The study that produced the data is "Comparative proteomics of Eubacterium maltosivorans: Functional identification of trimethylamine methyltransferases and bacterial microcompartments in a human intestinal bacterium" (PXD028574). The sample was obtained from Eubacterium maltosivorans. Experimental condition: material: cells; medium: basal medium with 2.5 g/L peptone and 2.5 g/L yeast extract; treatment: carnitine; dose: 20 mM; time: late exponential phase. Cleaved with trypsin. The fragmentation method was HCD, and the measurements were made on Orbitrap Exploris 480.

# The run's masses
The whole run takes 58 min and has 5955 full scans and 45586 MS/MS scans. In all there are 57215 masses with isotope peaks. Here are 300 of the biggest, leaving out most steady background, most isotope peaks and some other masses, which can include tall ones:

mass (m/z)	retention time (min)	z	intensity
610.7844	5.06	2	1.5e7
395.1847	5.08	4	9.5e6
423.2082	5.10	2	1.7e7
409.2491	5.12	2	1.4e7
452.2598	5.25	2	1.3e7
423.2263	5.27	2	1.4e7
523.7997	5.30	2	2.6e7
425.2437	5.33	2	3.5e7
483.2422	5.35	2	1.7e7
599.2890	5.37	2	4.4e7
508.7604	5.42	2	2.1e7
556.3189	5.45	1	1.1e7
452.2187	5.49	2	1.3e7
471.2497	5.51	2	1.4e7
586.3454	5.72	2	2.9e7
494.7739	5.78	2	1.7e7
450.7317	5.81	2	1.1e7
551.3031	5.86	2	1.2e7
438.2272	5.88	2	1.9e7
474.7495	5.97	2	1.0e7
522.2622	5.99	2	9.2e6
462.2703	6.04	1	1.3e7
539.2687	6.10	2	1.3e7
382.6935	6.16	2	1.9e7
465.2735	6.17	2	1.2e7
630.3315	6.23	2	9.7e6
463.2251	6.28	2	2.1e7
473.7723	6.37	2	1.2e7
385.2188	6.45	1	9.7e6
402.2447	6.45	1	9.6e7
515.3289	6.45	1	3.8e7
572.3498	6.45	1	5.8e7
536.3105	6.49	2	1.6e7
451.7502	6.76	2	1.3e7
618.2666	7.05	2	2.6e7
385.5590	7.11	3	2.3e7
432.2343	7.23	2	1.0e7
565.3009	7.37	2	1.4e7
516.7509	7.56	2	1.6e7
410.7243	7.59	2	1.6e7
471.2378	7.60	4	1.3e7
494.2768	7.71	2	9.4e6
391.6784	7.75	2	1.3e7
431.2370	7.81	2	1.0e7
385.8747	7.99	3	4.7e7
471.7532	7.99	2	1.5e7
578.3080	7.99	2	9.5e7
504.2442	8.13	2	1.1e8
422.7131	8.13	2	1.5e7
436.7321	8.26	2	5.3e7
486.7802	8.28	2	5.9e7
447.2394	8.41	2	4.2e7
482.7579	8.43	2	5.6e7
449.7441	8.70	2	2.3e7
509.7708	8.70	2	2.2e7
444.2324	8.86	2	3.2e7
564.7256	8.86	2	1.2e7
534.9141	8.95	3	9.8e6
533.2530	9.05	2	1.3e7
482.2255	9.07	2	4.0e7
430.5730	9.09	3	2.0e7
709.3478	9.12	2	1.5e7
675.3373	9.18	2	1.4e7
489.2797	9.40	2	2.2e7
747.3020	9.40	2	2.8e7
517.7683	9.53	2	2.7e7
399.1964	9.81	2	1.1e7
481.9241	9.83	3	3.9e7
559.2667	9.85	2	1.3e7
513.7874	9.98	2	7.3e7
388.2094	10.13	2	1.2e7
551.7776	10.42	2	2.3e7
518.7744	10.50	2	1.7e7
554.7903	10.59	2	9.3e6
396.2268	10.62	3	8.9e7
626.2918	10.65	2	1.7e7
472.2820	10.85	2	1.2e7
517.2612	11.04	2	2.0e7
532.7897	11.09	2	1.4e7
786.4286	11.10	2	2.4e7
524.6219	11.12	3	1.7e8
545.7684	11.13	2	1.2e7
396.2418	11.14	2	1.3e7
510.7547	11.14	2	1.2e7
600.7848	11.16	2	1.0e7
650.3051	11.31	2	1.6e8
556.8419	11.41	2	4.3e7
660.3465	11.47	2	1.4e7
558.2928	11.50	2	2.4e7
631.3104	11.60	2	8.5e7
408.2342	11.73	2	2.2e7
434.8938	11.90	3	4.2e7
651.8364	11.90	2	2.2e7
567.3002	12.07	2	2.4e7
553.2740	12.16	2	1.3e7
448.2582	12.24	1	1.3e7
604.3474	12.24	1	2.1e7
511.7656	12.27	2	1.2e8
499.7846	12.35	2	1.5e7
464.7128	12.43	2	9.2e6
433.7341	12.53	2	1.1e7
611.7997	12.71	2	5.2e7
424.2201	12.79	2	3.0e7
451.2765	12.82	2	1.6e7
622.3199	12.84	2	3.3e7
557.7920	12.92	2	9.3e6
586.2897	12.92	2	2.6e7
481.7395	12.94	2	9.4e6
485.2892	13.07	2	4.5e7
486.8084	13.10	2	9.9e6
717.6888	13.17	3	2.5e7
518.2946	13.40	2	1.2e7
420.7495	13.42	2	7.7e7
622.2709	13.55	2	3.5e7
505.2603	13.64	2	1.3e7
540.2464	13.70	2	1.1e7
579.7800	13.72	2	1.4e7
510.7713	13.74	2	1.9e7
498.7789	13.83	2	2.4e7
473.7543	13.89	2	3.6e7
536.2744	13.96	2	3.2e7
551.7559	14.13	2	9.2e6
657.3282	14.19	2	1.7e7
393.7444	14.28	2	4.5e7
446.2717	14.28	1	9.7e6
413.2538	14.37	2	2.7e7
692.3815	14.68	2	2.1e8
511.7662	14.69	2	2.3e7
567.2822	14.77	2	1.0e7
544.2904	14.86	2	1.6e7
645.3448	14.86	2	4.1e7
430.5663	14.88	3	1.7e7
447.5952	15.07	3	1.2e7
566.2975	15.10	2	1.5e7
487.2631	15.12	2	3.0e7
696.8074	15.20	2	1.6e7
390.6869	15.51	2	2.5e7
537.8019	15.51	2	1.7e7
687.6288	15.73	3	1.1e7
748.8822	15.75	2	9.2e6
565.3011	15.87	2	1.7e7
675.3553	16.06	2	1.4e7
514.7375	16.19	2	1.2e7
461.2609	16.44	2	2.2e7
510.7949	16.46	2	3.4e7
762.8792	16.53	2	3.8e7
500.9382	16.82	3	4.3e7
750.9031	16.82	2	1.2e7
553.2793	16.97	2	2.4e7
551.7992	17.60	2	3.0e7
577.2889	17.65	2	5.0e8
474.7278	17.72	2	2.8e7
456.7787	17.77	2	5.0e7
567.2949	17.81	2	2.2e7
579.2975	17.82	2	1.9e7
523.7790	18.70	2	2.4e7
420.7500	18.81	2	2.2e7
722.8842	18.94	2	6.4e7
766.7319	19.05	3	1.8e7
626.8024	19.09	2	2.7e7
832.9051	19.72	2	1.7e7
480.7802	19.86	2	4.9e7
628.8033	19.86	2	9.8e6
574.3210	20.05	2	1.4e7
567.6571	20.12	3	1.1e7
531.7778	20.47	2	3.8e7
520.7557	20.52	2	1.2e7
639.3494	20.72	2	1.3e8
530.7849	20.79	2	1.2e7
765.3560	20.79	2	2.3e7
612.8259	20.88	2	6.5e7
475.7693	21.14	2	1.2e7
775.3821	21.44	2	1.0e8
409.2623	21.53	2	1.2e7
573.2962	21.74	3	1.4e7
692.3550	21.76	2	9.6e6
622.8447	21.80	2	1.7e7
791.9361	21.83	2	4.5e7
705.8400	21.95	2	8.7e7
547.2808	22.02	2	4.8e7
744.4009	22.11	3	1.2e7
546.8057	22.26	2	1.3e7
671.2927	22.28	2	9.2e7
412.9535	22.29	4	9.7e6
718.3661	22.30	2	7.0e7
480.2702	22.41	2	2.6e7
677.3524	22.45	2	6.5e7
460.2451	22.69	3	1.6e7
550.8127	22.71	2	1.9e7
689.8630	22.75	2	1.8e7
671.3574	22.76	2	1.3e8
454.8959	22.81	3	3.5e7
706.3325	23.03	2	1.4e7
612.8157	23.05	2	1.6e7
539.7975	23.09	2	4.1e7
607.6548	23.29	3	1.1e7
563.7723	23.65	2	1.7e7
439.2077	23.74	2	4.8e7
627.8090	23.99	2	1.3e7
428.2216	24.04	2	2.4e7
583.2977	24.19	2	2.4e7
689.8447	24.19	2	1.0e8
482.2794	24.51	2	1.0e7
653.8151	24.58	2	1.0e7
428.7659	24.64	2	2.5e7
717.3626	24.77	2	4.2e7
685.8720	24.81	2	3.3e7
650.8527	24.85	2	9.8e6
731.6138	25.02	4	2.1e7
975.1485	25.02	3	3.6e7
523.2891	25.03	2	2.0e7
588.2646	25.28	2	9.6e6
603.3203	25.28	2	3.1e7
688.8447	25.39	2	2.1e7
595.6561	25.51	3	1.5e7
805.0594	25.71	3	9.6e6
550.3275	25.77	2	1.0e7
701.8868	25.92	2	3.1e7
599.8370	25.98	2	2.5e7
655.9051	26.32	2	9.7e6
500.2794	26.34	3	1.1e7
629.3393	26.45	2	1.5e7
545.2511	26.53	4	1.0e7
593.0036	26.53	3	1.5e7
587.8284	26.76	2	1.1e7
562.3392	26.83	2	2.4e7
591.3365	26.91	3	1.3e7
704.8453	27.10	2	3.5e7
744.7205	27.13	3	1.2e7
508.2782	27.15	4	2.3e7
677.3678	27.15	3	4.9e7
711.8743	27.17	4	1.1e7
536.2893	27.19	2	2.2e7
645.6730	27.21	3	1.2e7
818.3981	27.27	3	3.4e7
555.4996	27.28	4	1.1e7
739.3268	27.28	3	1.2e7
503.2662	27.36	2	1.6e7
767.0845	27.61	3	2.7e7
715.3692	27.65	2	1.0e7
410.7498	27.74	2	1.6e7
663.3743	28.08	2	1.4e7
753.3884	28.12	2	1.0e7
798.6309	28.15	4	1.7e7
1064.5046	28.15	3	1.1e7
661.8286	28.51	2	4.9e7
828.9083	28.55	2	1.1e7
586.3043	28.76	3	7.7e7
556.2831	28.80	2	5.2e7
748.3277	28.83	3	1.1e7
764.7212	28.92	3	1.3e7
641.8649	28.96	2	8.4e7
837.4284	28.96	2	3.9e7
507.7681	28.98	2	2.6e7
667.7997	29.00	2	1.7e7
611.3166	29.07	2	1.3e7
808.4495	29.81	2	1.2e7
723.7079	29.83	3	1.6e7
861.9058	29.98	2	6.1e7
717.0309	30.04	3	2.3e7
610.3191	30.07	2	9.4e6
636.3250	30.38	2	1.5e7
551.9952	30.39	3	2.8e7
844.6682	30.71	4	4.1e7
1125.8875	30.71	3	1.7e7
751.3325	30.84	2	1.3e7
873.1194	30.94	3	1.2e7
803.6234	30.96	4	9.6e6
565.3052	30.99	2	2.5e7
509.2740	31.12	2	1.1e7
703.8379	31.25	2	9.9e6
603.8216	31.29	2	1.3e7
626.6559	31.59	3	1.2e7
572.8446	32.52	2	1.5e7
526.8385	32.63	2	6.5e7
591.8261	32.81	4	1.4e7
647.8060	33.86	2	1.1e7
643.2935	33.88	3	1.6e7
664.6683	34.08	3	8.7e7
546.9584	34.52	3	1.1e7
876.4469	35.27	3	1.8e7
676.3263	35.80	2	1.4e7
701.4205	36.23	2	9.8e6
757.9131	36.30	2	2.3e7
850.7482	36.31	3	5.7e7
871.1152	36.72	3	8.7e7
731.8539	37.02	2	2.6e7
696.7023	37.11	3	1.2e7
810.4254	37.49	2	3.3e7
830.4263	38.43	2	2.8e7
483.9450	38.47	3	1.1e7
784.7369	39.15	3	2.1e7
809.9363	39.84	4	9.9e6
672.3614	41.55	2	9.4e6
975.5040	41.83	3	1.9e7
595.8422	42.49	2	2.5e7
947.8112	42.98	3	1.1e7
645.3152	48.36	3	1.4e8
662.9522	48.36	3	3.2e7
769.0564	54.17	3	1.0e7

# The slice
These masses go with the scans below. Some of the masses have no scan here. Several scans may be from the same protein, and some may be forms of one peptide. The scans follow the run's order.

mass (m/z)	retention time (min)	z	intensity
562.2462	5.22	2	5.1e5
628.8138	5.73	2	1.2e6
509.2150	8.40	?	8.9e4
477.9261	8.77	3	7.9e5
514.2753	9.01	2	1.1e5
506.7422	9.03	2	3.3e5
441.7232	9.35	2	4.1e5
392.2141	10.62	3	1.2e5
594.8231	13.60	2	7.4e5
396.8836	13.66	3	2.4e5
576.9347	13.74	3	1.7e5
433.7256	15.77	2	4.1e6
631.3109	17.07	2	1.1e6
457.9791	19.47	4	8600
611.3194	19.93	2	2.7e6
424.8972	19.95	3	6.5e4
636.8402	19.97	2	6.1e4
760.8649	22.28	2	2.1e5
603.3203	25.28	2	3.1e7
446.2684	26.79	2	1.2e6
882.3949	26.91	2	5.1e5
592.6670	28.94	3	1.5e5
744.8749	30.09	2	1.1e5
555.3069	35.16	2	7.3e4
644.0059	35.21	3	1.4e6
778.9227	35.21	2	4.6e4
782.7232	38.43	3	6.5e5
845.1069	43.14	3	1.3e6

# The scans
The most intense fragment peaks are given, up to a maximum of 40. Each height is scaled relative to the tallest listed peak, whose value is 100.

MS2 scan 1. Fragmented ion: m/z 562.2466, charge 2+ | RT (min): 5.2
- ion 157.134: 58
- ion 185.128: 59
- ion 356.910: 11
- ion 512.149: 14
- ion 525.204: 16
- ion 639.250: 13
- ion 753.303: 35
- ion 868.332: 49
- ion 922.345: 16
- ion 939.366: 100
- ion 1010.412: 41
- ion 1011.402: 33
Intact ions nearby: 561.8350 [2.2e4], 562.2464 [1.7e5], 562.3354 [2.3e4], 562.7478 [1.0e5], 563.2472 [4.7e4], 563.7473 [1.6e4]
Identified fragments:
  157.134 a2
  185.128 b2
  639.250 y5
  753.303 y6
  868.332 y7
  922.345 y8-17
  939.366 y8
  1010.412 y9
Candidate: LAADNNC[Propionamide]CTK (70%)

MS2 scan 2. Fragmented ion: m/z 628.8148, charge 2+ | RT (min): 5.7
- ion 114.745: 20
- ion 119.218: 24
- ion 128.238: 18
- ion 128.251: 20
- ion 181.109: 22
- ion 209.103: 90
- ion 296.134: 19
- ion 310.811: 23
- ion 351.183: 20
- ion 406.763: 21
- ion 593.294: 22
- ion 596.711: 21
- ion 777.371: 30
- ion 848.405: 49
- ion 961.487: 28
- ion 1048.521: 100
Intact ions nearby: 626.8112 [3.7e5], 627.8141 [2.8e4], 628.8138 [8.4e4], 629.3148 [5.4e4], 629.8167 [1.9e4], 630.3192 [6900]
Identified fragments:
  181.109 a2
  209.103 b2
  296.134 b3
  593.294 y11^2+
  777.371 y7
  848.405 y8
  961.487 y9
  1048.521 y10
Candidate: AHSLASNNDSLK (90%)

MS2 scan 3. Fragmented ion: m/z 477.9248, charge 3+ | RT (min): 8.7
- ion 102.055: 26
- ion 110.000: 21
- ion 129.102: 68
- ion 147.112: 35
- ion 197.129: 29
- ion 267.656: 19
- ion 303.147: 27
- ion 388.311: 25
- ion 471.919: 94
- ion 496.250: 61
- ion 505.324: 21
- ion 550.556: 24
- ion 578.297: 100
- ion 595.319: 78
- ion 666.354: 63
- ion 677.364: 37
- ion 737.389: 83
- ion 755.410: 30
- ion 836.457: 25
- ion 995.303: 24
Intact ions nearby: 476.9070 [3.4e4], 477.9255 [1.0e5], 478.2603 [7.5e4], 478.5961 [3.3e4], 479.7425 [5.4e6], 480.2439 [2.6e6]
Identified fragments:
  102.055 a1
  129.102 y1-18
  147.112 y1
  303.147 int(C[Propionamide]K)
  471.919 p-18^3+
  496.250 b4-18
  578.297 y4
  595.319 y10^2+
  666.354 b6-18
  677.364 y5
  737.389 b7-18
  755.410 b7
  836.457 b8-18
Candidate: EIDRIGAVC[Propionamide]KEK (35%)

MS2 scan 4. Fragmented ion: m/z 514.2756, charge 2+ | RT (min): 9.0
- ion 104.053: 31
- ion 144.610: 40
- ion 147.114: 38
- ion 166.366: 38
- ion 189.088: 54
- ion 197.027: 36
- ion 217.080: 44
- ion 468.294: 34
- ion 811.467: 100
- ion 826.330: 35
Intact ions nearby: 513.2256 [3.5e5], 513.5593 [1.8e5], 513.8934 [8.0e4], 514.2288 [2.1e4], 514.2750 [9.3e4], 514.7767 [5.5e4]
Identified fragments:
  147.114 y1
  189.088 a2
  217.080 b2
  468.294 y4
  811.467 y7
Candidate: SETLEAIHK (90%)

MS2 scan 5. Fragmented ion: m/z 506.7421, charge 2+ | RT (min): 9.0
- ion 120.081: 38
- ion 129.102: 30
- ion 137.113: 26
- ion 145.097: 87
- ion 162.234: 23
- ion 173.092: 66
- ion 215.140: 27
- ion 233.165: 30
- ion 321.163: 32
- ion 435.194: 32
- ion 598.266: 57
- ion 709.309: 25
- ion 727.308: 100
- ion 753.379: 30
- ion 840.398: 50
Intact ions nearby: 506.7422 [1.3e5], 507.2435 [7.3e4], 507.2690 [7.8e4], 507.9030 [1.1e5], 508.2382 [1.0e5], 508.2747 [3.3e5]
Identified fragments:
  129.102 y1-18
  145.097 a2
  173.092 b2
  321.163 y2
  435.194 y3
  598.266 y4
  709.309 y5-18
  727.308 y5
  840.398 y6
Candidate: TAIEYNC[Propionamide]K (75%)

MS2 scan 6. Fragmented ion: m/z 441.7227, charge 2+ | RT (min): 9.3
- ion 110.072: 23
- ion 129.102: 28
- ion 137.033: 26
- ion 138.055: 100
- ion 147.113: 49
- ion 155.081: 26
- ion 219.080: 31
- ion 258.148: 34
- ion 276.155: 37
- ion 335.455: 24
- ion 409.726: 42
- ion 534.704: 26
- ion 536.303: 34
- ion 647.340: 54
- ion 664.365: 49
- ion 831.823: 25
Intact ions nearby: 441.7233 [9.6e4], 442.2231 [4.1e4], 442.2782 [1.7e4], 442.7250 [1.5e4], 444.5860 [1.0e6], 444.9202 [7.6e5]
Identified fragments:
  129.102 y1-18
  147.113 y1
  155.081 b2-64
  219.080 b2
  258.148 y2-18
  276.155 y2
  409.726 p-64^2+
  536.303 y4
  647.340 y5-17
  664.365 y5
Candidate: AM[Oxidation]QFIEK (99%)

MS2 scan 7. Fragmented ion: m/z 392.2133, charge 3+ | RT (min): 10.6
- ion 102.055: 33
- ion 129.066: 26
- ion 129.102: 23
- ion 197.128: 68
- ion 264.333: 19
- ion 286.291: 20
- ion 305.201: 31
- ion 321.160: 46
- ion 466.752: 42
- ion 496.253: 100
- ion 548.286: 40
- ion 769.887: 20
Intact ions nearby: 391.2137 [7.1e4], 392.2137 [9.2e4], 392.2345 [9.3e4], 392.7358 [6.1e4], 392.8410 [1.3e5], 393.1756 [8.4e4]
Identified fragments:
  102.055 a1
  129.066 int(GA)
  129.102 y1-18
  321.160 y2
  466.752 y8^2+
  496.253 b4-18
  548.286 y5
Candidate: EIDRIGAVC[Propionamide]K (40%)

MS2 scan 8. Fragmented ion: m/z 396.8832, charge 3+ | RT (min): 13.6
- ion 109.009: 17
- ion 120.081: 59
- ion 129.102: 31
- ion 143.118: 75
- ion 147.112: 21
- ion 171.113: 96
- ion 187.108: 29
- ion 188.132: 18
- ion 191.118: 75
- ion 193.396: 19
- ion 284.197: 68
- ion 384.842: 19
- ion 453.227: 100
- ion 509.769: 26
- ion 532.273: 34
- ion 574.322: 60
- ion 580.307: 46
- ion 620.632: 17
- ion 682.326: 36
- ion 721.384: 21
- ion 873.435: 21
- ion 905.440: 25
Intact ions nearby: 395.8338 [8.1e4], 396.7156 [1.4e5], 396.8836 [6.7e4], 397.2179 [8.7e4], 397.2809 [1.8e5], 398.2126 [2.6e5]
Identified fragments:
  120.081 Imm-F
  129.102 y1-18
  143.118 a2
  147.112 y1
  171.113 b2
  284.197 b3
  453.227 y7^2+
  509.769 y8^2+
  905.440 y7
Candidate: AVIPFRDENK (90%)

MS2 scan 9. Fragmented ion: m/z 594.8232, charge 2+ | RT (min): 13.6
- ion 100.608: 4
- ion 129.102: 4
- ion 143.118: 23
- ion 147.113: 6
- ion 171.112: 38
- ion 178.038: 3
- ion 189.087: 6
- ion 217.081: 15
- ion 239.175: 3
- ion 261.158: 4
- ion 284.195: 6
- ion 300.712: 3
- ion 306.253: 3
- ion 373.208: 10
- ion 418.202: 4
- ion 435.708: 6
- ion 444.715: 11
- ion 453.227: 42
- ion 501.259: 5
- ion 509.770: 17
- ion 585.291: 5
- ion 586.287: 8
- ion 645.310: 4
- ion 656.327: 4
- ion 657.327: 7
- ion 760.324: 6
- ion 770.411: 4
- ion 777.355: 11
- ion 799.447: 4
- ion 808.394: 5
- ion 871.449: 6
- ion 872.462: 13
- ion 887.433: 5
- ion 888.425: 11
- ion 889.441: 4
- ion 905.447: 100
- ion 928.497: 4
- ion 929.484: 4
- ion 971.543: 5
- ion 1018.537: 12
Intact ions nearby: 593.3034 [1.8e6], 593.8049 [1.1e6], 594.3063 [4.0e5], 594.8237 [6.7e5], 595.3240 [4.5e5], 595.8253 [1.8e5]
Same neutral mass as scan 8, in a different charge state and at about the same time. Shared peaks include scan 8's b2, b3, y1, y7, y7^2+ and y8^2+.
Identified fragments:
  129.102 y1-18
  143.118 a2
  147.113 y1
  171.112 b2
  261.158 y2
  284.195 b3
  444.715 y7-17^2+
  453.227 y7^2+
  501.259 y8-17^2+
  509.770 y8^2+
  799.447 b7
  808.394 y6
  887.433 y7-18
  888.425 y7-17
  905.447 y7
  928.497 b8
  1018.537 y8
Candidate: AVIPFRDENK (99%)

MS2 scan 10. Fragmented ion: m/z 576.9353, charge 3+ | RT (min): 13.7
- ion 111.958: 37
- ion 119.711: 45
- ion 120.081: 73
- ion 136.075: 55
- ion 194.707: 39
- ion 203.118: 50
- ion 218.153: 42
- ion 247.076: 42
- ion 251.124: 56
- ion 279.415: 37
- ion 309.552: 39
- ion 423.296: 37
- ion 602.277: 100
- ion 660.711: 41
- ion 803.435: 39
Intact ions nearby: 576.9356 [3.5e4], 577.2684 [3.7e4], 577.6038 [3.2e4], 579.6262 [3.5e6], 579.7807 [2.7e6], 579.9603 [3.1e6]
Identified fragments:
  120.081 Imm-F
  136.075 Imm-Y
  218.153 y2
  251.124 a2
  602.277 y6
Candidate: FMVKNETYNPDDGAK (25%)

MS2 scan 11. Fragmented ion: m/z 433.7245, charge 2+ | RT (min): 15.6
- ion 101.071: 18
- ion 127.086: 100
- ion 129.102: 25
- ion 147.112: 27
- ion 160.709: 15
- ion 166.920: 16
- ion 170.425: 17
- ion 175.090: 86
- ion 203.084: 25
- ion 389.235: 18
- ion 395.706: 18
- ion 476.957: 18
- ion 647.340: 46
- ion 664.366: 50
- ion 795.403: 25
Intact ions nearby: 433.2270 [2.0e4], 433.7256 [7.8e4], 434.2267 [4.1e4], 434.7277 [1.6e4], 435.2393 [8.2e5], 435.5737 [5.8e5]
Compared with scan 6, the neutral mass is about 16.00 Da lighter. Recurring here: that scan's y1 and y5. Shifted by that mass: scan 6's b2 to 203.084.
Identified fragments:
  101.071 Imm-Q
  129.102 y1-18
  147.112 y1
  175.090 a2
  203.084 b2
  389.235 y3
  647.340 y5-17
  664.366 y5
  795.403 y6
Candidate: AMQFIEK (98%)

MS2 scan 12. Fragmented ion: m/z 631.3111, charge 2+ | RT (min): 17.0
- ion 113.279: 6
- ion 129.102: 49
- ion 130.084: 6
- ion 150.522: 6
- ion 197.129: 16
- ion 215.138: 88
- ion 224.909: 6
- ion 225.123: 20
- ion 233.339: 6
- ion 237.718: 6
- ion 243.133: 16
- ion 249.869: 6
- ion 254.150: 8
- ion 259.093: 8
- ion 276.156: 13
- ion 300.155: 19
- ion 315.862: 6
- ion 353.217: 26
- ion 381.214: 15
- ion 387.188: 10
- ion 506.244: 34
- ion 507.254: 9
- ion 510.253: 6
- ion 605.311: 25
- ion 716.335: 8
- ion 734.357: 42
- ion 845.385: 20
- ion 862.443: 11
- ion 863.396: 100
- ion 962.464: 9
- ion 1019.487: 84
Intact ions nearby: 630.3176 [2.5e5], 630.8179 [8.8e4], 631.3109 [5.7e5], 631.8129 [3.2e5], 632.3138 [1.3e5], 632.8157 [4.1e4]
Identified fragments:
  129.102 y1-18
  130.084 y1-17
  215.138 a2
  225.123 b2-18
  243.133 b2
  259.093 int(EE)
  276.156 y2
  300.155 b3
  381.214 b4-18
  387.188 y3-18
  506.244 y4
  510.253 y9^2+
  605.311 y5
  734.357 y6
  845.385 y7-18
  863.396 y7
  962.464 y8
  1019.487 y9
Candidate: ELGVEEVTEEK (99%)

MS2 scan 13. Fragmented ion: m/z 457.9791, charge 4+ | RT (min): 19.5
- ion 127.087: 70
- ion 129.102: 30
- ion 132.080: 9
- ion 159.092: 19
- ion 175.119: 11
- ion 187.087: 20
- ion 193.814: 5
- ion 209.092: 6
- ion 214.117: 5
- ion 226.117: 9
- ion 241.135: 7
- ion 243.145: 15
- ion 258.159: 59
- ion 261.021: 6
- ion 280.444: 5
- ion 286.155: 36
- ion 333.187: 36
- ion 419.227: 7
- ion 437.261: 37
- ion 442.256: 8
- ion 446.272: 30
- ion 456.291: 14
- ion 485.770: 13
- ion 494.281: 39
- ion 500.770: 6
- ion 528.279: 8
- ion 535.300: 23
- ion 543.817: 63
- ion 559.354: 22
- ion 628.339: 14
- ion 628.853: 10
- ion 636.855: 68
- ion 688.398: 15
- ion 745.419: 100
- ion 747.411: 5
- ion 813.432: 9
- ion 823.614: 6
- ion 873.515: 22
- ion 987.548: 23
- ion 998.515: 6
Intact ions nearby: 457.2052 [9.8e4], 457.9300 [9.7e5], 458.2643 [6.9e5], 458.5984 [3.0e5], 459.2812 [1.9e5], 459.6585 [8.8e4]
Identified fragments: no ion series assigned
Candidate: no confident match
Part of the spectrum fits: VWVNKGEILTGR (3+, m/z 457.93): y1 175.119, b2 286.155, y3 333.187, y4 446.272, y5 559.354, y6 688.398, y7 745.419, y8 873.515

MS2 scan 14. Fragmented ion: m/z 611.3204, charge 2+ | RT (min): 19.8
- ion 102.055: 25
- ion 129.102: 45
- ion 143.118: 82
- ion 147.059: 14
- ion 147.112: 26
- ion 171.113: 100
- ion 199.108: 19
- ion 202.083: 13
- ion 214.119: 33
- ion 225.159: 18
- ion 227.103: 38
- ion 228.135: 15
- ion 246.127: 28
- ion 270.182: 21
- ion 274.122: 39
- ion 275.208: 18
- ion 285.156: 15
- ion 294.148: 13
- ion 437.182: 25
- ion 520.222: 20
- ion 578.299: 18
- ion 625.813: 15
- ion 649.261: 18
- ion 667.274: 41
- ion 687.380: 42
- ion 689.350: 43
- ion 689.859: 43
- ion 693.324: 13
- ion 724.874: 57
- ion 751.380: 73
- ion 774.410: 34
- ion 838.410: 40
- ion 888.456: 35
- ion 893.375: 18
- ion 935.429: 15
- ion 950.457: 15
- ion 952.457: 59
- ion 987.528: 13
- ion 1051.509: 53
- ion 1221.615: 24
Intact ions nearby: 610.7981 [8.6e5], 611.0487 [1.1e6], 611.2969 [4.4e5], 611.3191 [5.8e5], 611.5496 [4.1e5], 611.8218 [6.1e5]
Identified fragments:
  129.102 y1-18
  143.118 a2
  147.112 y1
  171.113 b2
  270.182 b3
  285.156 int(AVN)
  294.148 y2
  687.380 y6-64
  751.380 y6
  774.410 y7-64
  838.410 y7
  888.456 y8-64
  935.429 y8-17
  952.457 y8
  987.528 y9-64
Candidate: VAVNSPFNVM[Oxidation]K (99%)

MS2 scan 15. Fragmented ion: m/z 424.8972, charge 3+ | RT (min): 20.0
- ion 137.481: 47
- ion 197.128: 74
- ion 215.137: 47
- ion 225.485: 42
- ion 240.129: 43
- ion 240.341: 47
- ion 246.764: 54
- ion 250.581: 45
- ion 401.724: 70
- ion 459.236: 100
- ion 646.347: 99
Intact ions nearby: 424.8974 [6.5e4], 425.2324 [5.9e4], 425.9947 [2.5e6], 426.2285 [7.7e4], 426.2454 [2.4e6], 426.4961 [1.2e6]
Identified fragments:
  215.137 a2
  401.724 y7^2+
  459.236 y8^2+
  646.347 y5
Candidate: EILDGVDDLRK (90%)

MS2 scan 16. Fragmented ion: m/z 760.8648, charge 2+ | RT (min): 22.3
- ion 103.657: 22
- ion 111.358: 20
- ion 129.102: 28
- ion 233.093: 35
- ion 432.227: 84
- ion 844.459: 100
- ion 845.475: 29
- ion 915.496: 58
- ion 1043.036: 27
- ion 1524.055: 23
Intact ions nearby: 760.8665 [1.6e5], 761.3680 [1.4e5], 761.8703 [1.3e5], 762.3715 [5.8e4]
Identified fragments:
  129.102 y1-18
  233.093 b2
  432.227 y4
  844.459 y8
  915.496 y9
Candidate: MTGGQMAPTTLPGMK (90%)

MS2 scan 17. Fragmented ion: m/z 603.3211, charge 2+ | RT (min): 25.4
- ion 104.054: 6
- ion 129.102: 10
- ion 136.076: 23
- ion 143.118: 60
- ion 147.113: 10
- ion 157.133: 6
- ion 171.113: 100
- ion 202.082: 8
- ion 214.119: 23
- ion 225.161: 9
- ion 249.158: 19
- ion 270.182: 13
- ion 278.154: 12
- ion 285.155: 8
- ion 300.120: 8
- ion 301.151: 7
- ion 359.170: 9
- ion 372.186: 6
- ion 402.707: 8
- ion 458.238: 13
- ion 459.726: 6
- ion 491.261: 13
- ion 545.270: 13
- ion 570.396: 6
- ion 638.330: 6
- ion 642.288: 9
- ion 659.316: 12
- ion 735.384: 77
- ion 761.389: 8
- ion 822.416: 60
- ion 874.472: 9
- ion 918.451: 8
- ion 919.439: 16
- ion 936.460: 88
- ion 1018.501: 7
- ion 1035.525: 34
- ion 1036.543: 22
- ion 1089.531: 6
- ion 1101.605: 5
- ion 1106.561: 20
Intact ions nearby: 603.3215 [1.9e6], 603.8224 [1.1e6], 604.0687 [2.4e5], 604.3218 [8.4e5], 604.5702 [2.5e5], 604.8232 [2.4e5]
Against scan 14, the neutral mass is about 16.00 Da lighter. Recurring here: scan 14's b2, b3 and y1. Shifted by that mass: that scan's y2 to 278.154, y6 to 735.384, y7 to 822.416, y8 to 936.460.
Identified fragments:
  104.054 Imm-M
  129.102 y1-18
  143.118 a2
  147.113 y1
  171.113 b2
  202.082 int(NS)
  214.119 int(VN)
  270.182 b3
  278.154 y2
  285.155 int(AVN)
  301.151 int(VNS)
  359.170 int(PFN)
  372.186 int(AVNS)
  402.707 y7-18^2+
  458.238 int(PFNV)
  459.726 y8-18^2+
  491.261 y4
  545.270 y10-17^2+
  638.330 y5
  735.384 y6
  822.416 y7
  918.451 y8-18
  919.439 y8-17
  936.460 y8
  1018.501 y9-17
  1035.525 y9
  1089.531 y10-17
  1106.561 y10
Candidate: VAVNSPFNVMK (99%)

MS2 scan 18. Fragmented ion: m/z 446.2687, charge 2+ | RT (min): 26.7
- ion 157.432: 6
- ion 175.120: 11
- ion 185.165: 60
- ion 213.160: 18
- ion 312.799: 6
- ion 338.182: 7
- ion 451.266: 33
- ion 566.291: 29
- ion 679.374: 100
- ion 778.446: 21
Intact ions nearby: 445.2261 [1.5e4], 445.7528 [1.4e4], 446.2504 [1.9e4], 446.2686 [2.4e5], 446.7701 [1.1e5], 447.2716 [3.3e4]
Identified fragments:
  175.120 y1
  185.165 a2
  213.160 b2
  338.182 y2
  451.266 y3
  566.291 y4
  679.374 y5
  778.446 y6
Candidate: LVLDLYR (99%)

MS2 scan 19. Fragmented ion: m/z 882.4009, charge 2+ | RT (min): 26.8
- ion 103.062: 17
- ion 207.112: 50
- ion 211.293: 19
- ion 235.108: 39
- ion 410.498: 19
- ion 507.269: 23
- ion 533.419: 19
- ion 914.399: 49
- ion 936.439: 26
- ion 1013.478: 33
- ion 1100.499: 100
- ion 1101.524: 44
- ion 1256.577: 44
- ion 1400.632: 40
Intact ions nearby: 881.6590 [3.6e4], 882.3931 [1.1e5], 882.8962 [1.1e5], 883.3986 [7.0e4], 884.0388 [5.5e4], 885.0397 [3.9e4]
Identified fragments:
  207.112 a2
  235.108 b2
  507.269 y4
  914.399 y7
  1013.478 y8
  1100.499 y9
  1256.577 y11
  1400.632 y13
Candidate: SFEGSGVSVDYEAFNR (90%)

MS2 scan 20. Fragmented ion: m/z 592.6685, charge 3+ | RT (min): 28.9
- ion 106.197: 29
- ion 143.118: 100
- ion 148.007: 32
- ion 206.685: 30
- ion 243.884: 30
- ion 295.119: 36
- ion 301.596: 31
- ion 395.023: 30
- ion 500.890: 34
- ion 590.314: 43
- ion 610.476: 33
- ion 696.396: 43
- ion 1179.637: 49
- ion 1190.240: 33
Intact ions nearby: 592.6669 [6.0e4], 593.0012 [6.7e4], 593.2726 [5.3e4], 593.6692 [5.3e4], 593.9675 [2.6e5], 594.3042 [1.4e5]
Identified fragments:
  143.118 a2
  590.314 y12^2+
  696.396 y14^2+
  1179.637 y12
Candidate: GIDVVIGVGGGKTFDTIK (60%)

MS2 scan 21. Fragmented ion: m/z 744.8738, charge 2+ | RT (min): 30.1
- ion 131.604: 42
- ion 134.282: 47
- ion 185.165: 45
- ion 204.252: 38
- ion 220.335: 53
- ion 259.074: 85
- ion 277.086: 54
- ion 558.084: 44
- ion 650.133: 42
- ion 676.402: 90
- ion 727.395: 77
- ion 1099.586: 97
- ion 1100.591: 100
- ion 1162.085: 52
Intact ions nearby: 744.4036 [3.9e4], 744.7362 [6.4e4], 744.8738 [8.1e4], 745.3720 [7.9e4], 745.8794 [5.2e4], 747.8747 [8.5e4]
Identified fragments:
  259.074 b2-18
  277.086 b2
  676.402 y6
  1099.586 y9
  1100.591 y9 isotope
Candidate: EM[Oxidation]IPYYPLGVYK (90%)

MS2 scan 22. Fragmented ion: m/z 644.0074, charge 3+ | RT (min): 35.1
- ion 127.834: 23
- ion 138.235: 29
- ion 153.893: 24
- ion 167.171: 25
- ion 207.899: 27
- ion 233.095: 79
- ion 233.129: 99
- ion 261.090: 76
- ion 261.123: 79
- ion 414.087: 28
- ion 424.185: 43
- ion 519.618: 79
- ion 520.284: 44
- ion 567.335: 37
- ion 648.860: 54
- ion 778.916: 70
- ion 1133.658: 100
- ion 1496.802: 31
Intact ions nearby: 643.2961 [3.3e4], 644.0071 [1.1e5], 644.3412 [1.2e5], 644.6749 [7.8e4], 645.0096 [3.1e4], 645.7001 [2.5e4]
Identified fragments:
  233.095 a2
  233.129 int(PY-28)
  261.090 b2
  261.123 int(PY)
  424.185 int(PYY)
  519.618 y13^3+
  567.335 y10^2+
  648.860 y11^2+
  778.916 y13^2+
  1133.658 y10
Candidate: EMIPYYPLGVYKDITK (90%)

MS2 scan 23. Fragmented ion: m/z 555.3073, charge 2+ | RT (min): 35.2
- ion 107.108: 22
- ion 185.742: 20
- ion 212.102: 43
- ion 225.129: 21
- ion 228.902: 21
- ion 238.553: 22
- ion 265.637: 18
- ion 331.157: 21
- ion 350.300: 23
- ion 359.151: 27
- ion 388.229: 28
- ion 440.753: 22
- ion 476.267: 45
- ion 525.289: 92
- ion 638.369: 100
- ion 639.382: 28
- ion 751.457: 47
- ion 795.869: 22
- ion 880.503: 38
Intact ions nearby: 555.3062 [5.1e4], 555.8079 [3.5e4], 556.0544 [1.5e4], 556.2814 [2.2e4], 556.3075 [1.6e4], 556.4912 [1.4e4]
Identified fragments:
  212.102 b3-18
  331.157 a4
  359.151 b4
  388.229 y4
  440.753 y8^2+
  476.267 y9^2+
  525.289 y5
  638.369 y6
  751.457 y7
  880.503 y8
Candidate: GTAEIIHAAAR (99%)

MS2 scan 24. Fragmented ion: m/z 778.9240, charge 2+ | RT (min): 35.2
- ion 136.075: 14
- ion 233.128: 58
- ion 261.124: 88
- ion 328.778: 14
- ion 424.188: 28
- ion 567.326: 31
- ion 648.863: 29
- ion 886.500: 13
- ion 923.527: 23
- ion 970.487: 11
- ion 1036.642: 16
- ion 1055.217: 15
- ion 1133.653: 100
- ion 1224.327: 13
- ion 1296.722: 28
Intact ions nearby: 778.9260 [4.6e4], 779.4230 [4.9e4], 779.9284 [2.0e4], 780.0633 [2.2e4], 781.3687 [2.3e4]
Against scan 22, the neutral mass is about 373.17 Da lighter. The two peak together, so the shorter may have broken off the longer in the ion source. Recurring here: that scan's y10, y10^2+ and y11^2+.
Identified fragments:
  136.075 Imm-Y
  233.128 a2
  261.124 b2
  424.188 b3
  567.326 y10^2+
  648.863 y11^2+
  923.527 y8
  1133.653 y10
  1296.722 y11
Candidate: PYYPLGVYKDITK (75%)

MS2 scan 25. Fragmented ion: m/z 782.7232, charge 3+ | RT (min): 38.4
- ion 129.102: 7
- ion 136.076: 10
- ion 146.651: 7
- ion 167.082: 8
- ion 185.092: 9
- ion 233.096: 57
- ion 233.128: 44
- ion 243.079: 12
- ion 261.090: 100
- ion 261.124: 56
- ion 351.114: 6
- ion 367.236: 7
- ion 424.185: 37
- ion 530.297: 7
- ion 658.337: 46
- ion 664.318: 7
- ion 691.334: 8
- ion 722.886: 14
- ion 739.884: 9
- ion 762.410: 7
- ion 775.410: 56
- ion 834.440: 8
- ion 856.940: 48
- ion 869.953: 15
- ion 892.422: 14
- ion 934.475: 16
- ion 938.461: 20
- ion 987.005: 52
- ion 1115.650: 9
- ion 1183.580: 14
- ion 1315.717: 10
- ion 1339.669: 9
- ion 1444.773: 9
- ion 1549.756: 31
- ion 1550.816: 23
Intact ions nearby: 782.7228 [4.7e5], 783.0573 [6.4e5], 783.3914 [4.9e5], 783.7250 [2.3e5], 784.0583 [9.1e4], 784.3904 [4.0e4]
Relative to scan 22, the neutral mass is about 416.15 Da heavier. The peaks in common include scan 22's b2. Shifted by that mass, divided by the ion's charge: scan 22's y10^2+ to 775.410 (y14^2+ here), y11^2+ to 856.940 (y15^2+ here), y13^2+ to 987.005 (y17^2+ here), y13^3+ to 658.337 (y17^3+ here).
Identified fragments:
  136.076 Imm-Y
  233.096 a2
  233.128 int(PY-28)
  243.079 b2-18
  261.090 b2
  261.124 int(PY)
  367.236 int(PLGV)
  424.185 int(PYY)
  530.297 int(PLGVY)
  658.337 y17^3+
  664.318 y6
  775.410 y14^2+
  856.940 y15^2+
  892.422 y8
  938.461 y16^2+
  987.005 y17^2+
  1183.580 y10
  1339.669 y12
Candidate: EMIPYYPLGVYKDITKEAES (90%)

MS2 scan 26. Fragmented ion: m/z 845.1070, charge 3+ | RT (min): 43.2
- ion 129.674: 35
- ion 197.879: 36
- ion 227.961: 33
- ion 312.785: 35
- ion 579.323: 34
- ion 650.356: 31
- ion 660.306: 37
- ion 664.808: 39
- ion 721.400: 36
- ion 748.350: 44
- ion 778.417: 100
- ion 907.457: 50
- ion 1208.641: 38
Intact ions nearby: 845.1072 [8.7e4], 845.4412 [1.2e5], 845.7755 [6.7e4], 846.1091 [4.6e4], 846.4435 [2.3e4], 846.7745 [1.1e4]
Identified fragments:
  579.323 y4
  650.356 y5
  721.400 y6
  778.417 y7
  907.457 y8
  1208.641 y11
Candidate: IDGNPIRVSEMLSTLEGAAYIQR (90%)

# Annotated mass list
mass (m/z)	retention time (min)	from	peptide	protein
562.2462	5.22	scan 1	LAADNNC[Propionamide]CTK (uncertain)	gldA, if the peptide is right
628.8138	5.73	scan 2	AHSLASNNDSLK	Phosphoenolpyruvate carboxykinase (A0A4V1GMD0)
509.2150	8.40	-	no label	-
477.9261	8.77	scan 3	EIDRIGAVC[Propionamide]KEK (only a guess)	gldA, if the peptide is right
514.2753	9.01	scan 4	SETLEAIHK	Phosphoenolpyruvate carboxykinase (A0A4V1GMD0)
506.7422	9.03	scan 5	TAIEYNC[Propionamide]K (uncertain)	deoC, if the peptide is right
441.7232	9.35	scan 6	AM[Oxidation]QFIEK	2-oxoglutarate oxidoreductase (A0A4V1GMI4)
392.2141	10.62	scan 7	EIDRIGAVC[Propionamide]K (only a guess)	gldA, if the peptide is right
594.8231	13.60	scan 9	AVIPFRDENK	Phosphoenolpyruvate carboxykinase (A0A4V1GMD0)
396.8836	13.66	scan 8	AVIPFRDENK	Phosphoenolpyruvate carboxykinase (A0A4V1GMD0)
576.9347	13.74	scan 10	FMVKNETYNPDDGAK (only a guess)	Phosphoenolpyruvate carboxykinase (A0A4V1GMD0), if the peptide is right
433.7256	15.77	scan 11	AMQFIEK	2-oxoglutarate oxidoreductase (A0A4V1GMI4)
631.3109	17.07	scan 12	ELGVEEVTEEK	gldA
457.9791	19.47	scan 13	no label	-
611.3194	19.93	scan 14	VAVNSPFNVM[Oxidation]K	2-oxoglutarate oxidoreductase (A0A4V1GMI4)
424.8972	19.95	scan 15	EILDGVDDLRK	deoC
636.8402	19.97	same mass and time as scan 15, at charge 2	EILDGVDDLRK	deoC
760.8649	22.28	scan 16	MTGGQMAPTTLPGMK	2-oxoglutarate oxidoreductase (A0A4V1GMI4)
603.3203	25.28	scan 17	VAVNSPFNVMK	2-oxoglutarate oxidoreductase (A0A4V1GMI4)
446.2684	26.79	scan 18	LVLDLYR	Phosphoenolpyruvate carboxykinase (A0A4V1GMD0)
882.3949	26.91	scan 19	SFEGSGVSVDYEAFNR	gldA
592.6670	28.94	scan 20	GIDVVIGVGGGKTFDTIK (uncertain)	gldA, if the peptide is right
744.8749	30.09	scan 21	EM[Oxidation]IPYYPLGVYK	2-oxoglutarate oxidoreductase (A0A4V1GMI4)
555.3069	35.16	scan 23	GTAEIIHAAAR	2-oxoglutarate oxidoreductase (A0A4V1GMI4)
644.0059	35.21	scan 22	EMIPYYPLGVYKDITK	2-oxoglutarate oxidoreductase (A0A4V1GMI4)
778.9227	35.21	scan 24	PYYPLGVYKDITK (uncertain)	2-oxoglutarate oxidoreductase (A0A4V1GMI4), if the peptide is right
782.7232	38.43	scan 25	EMIPYYPLGVYKDITKEAES	2-oxoglutarate oxidoreductase (A0A4V1GMI4)
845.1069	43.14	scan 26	IDGNPIRVSEMLSTLEGAAYIQR	2-oxoglutarate oxidoreductase (A0A4V1GMI4)

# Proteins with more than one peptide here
- Scans 2, 4, 8, 9 and 18: 4 peptides of Phosphoenolpyruvate carboxykinase (CPZ25_016515, A0A4V1GMD0). These scans cover residues 51-60, 136-147, 149-155 and 382-390 of its 589 residues. Scan 10 may belong here too.
- Scans 6, 11, 14, 16, 17, 21, 22, 23, 25 and 26: 8 peptides of 2-oxoglutarate oxidoreductase (CPZ25_019425, A0A4V1GMI4). These scans cover residues 101-111, 127-141, 153-186 and 224-250 of its 250 residues. Scan 24 may belong here too.
- Scans 12 and 19: 2 peptides of Glycerol dehydrogenase (gldA, A0A4P9CCR6). These scans cover residues 51-66 and 311-321 of its 364 residues. Scans 1, 3, 7 and 20 may belong here too.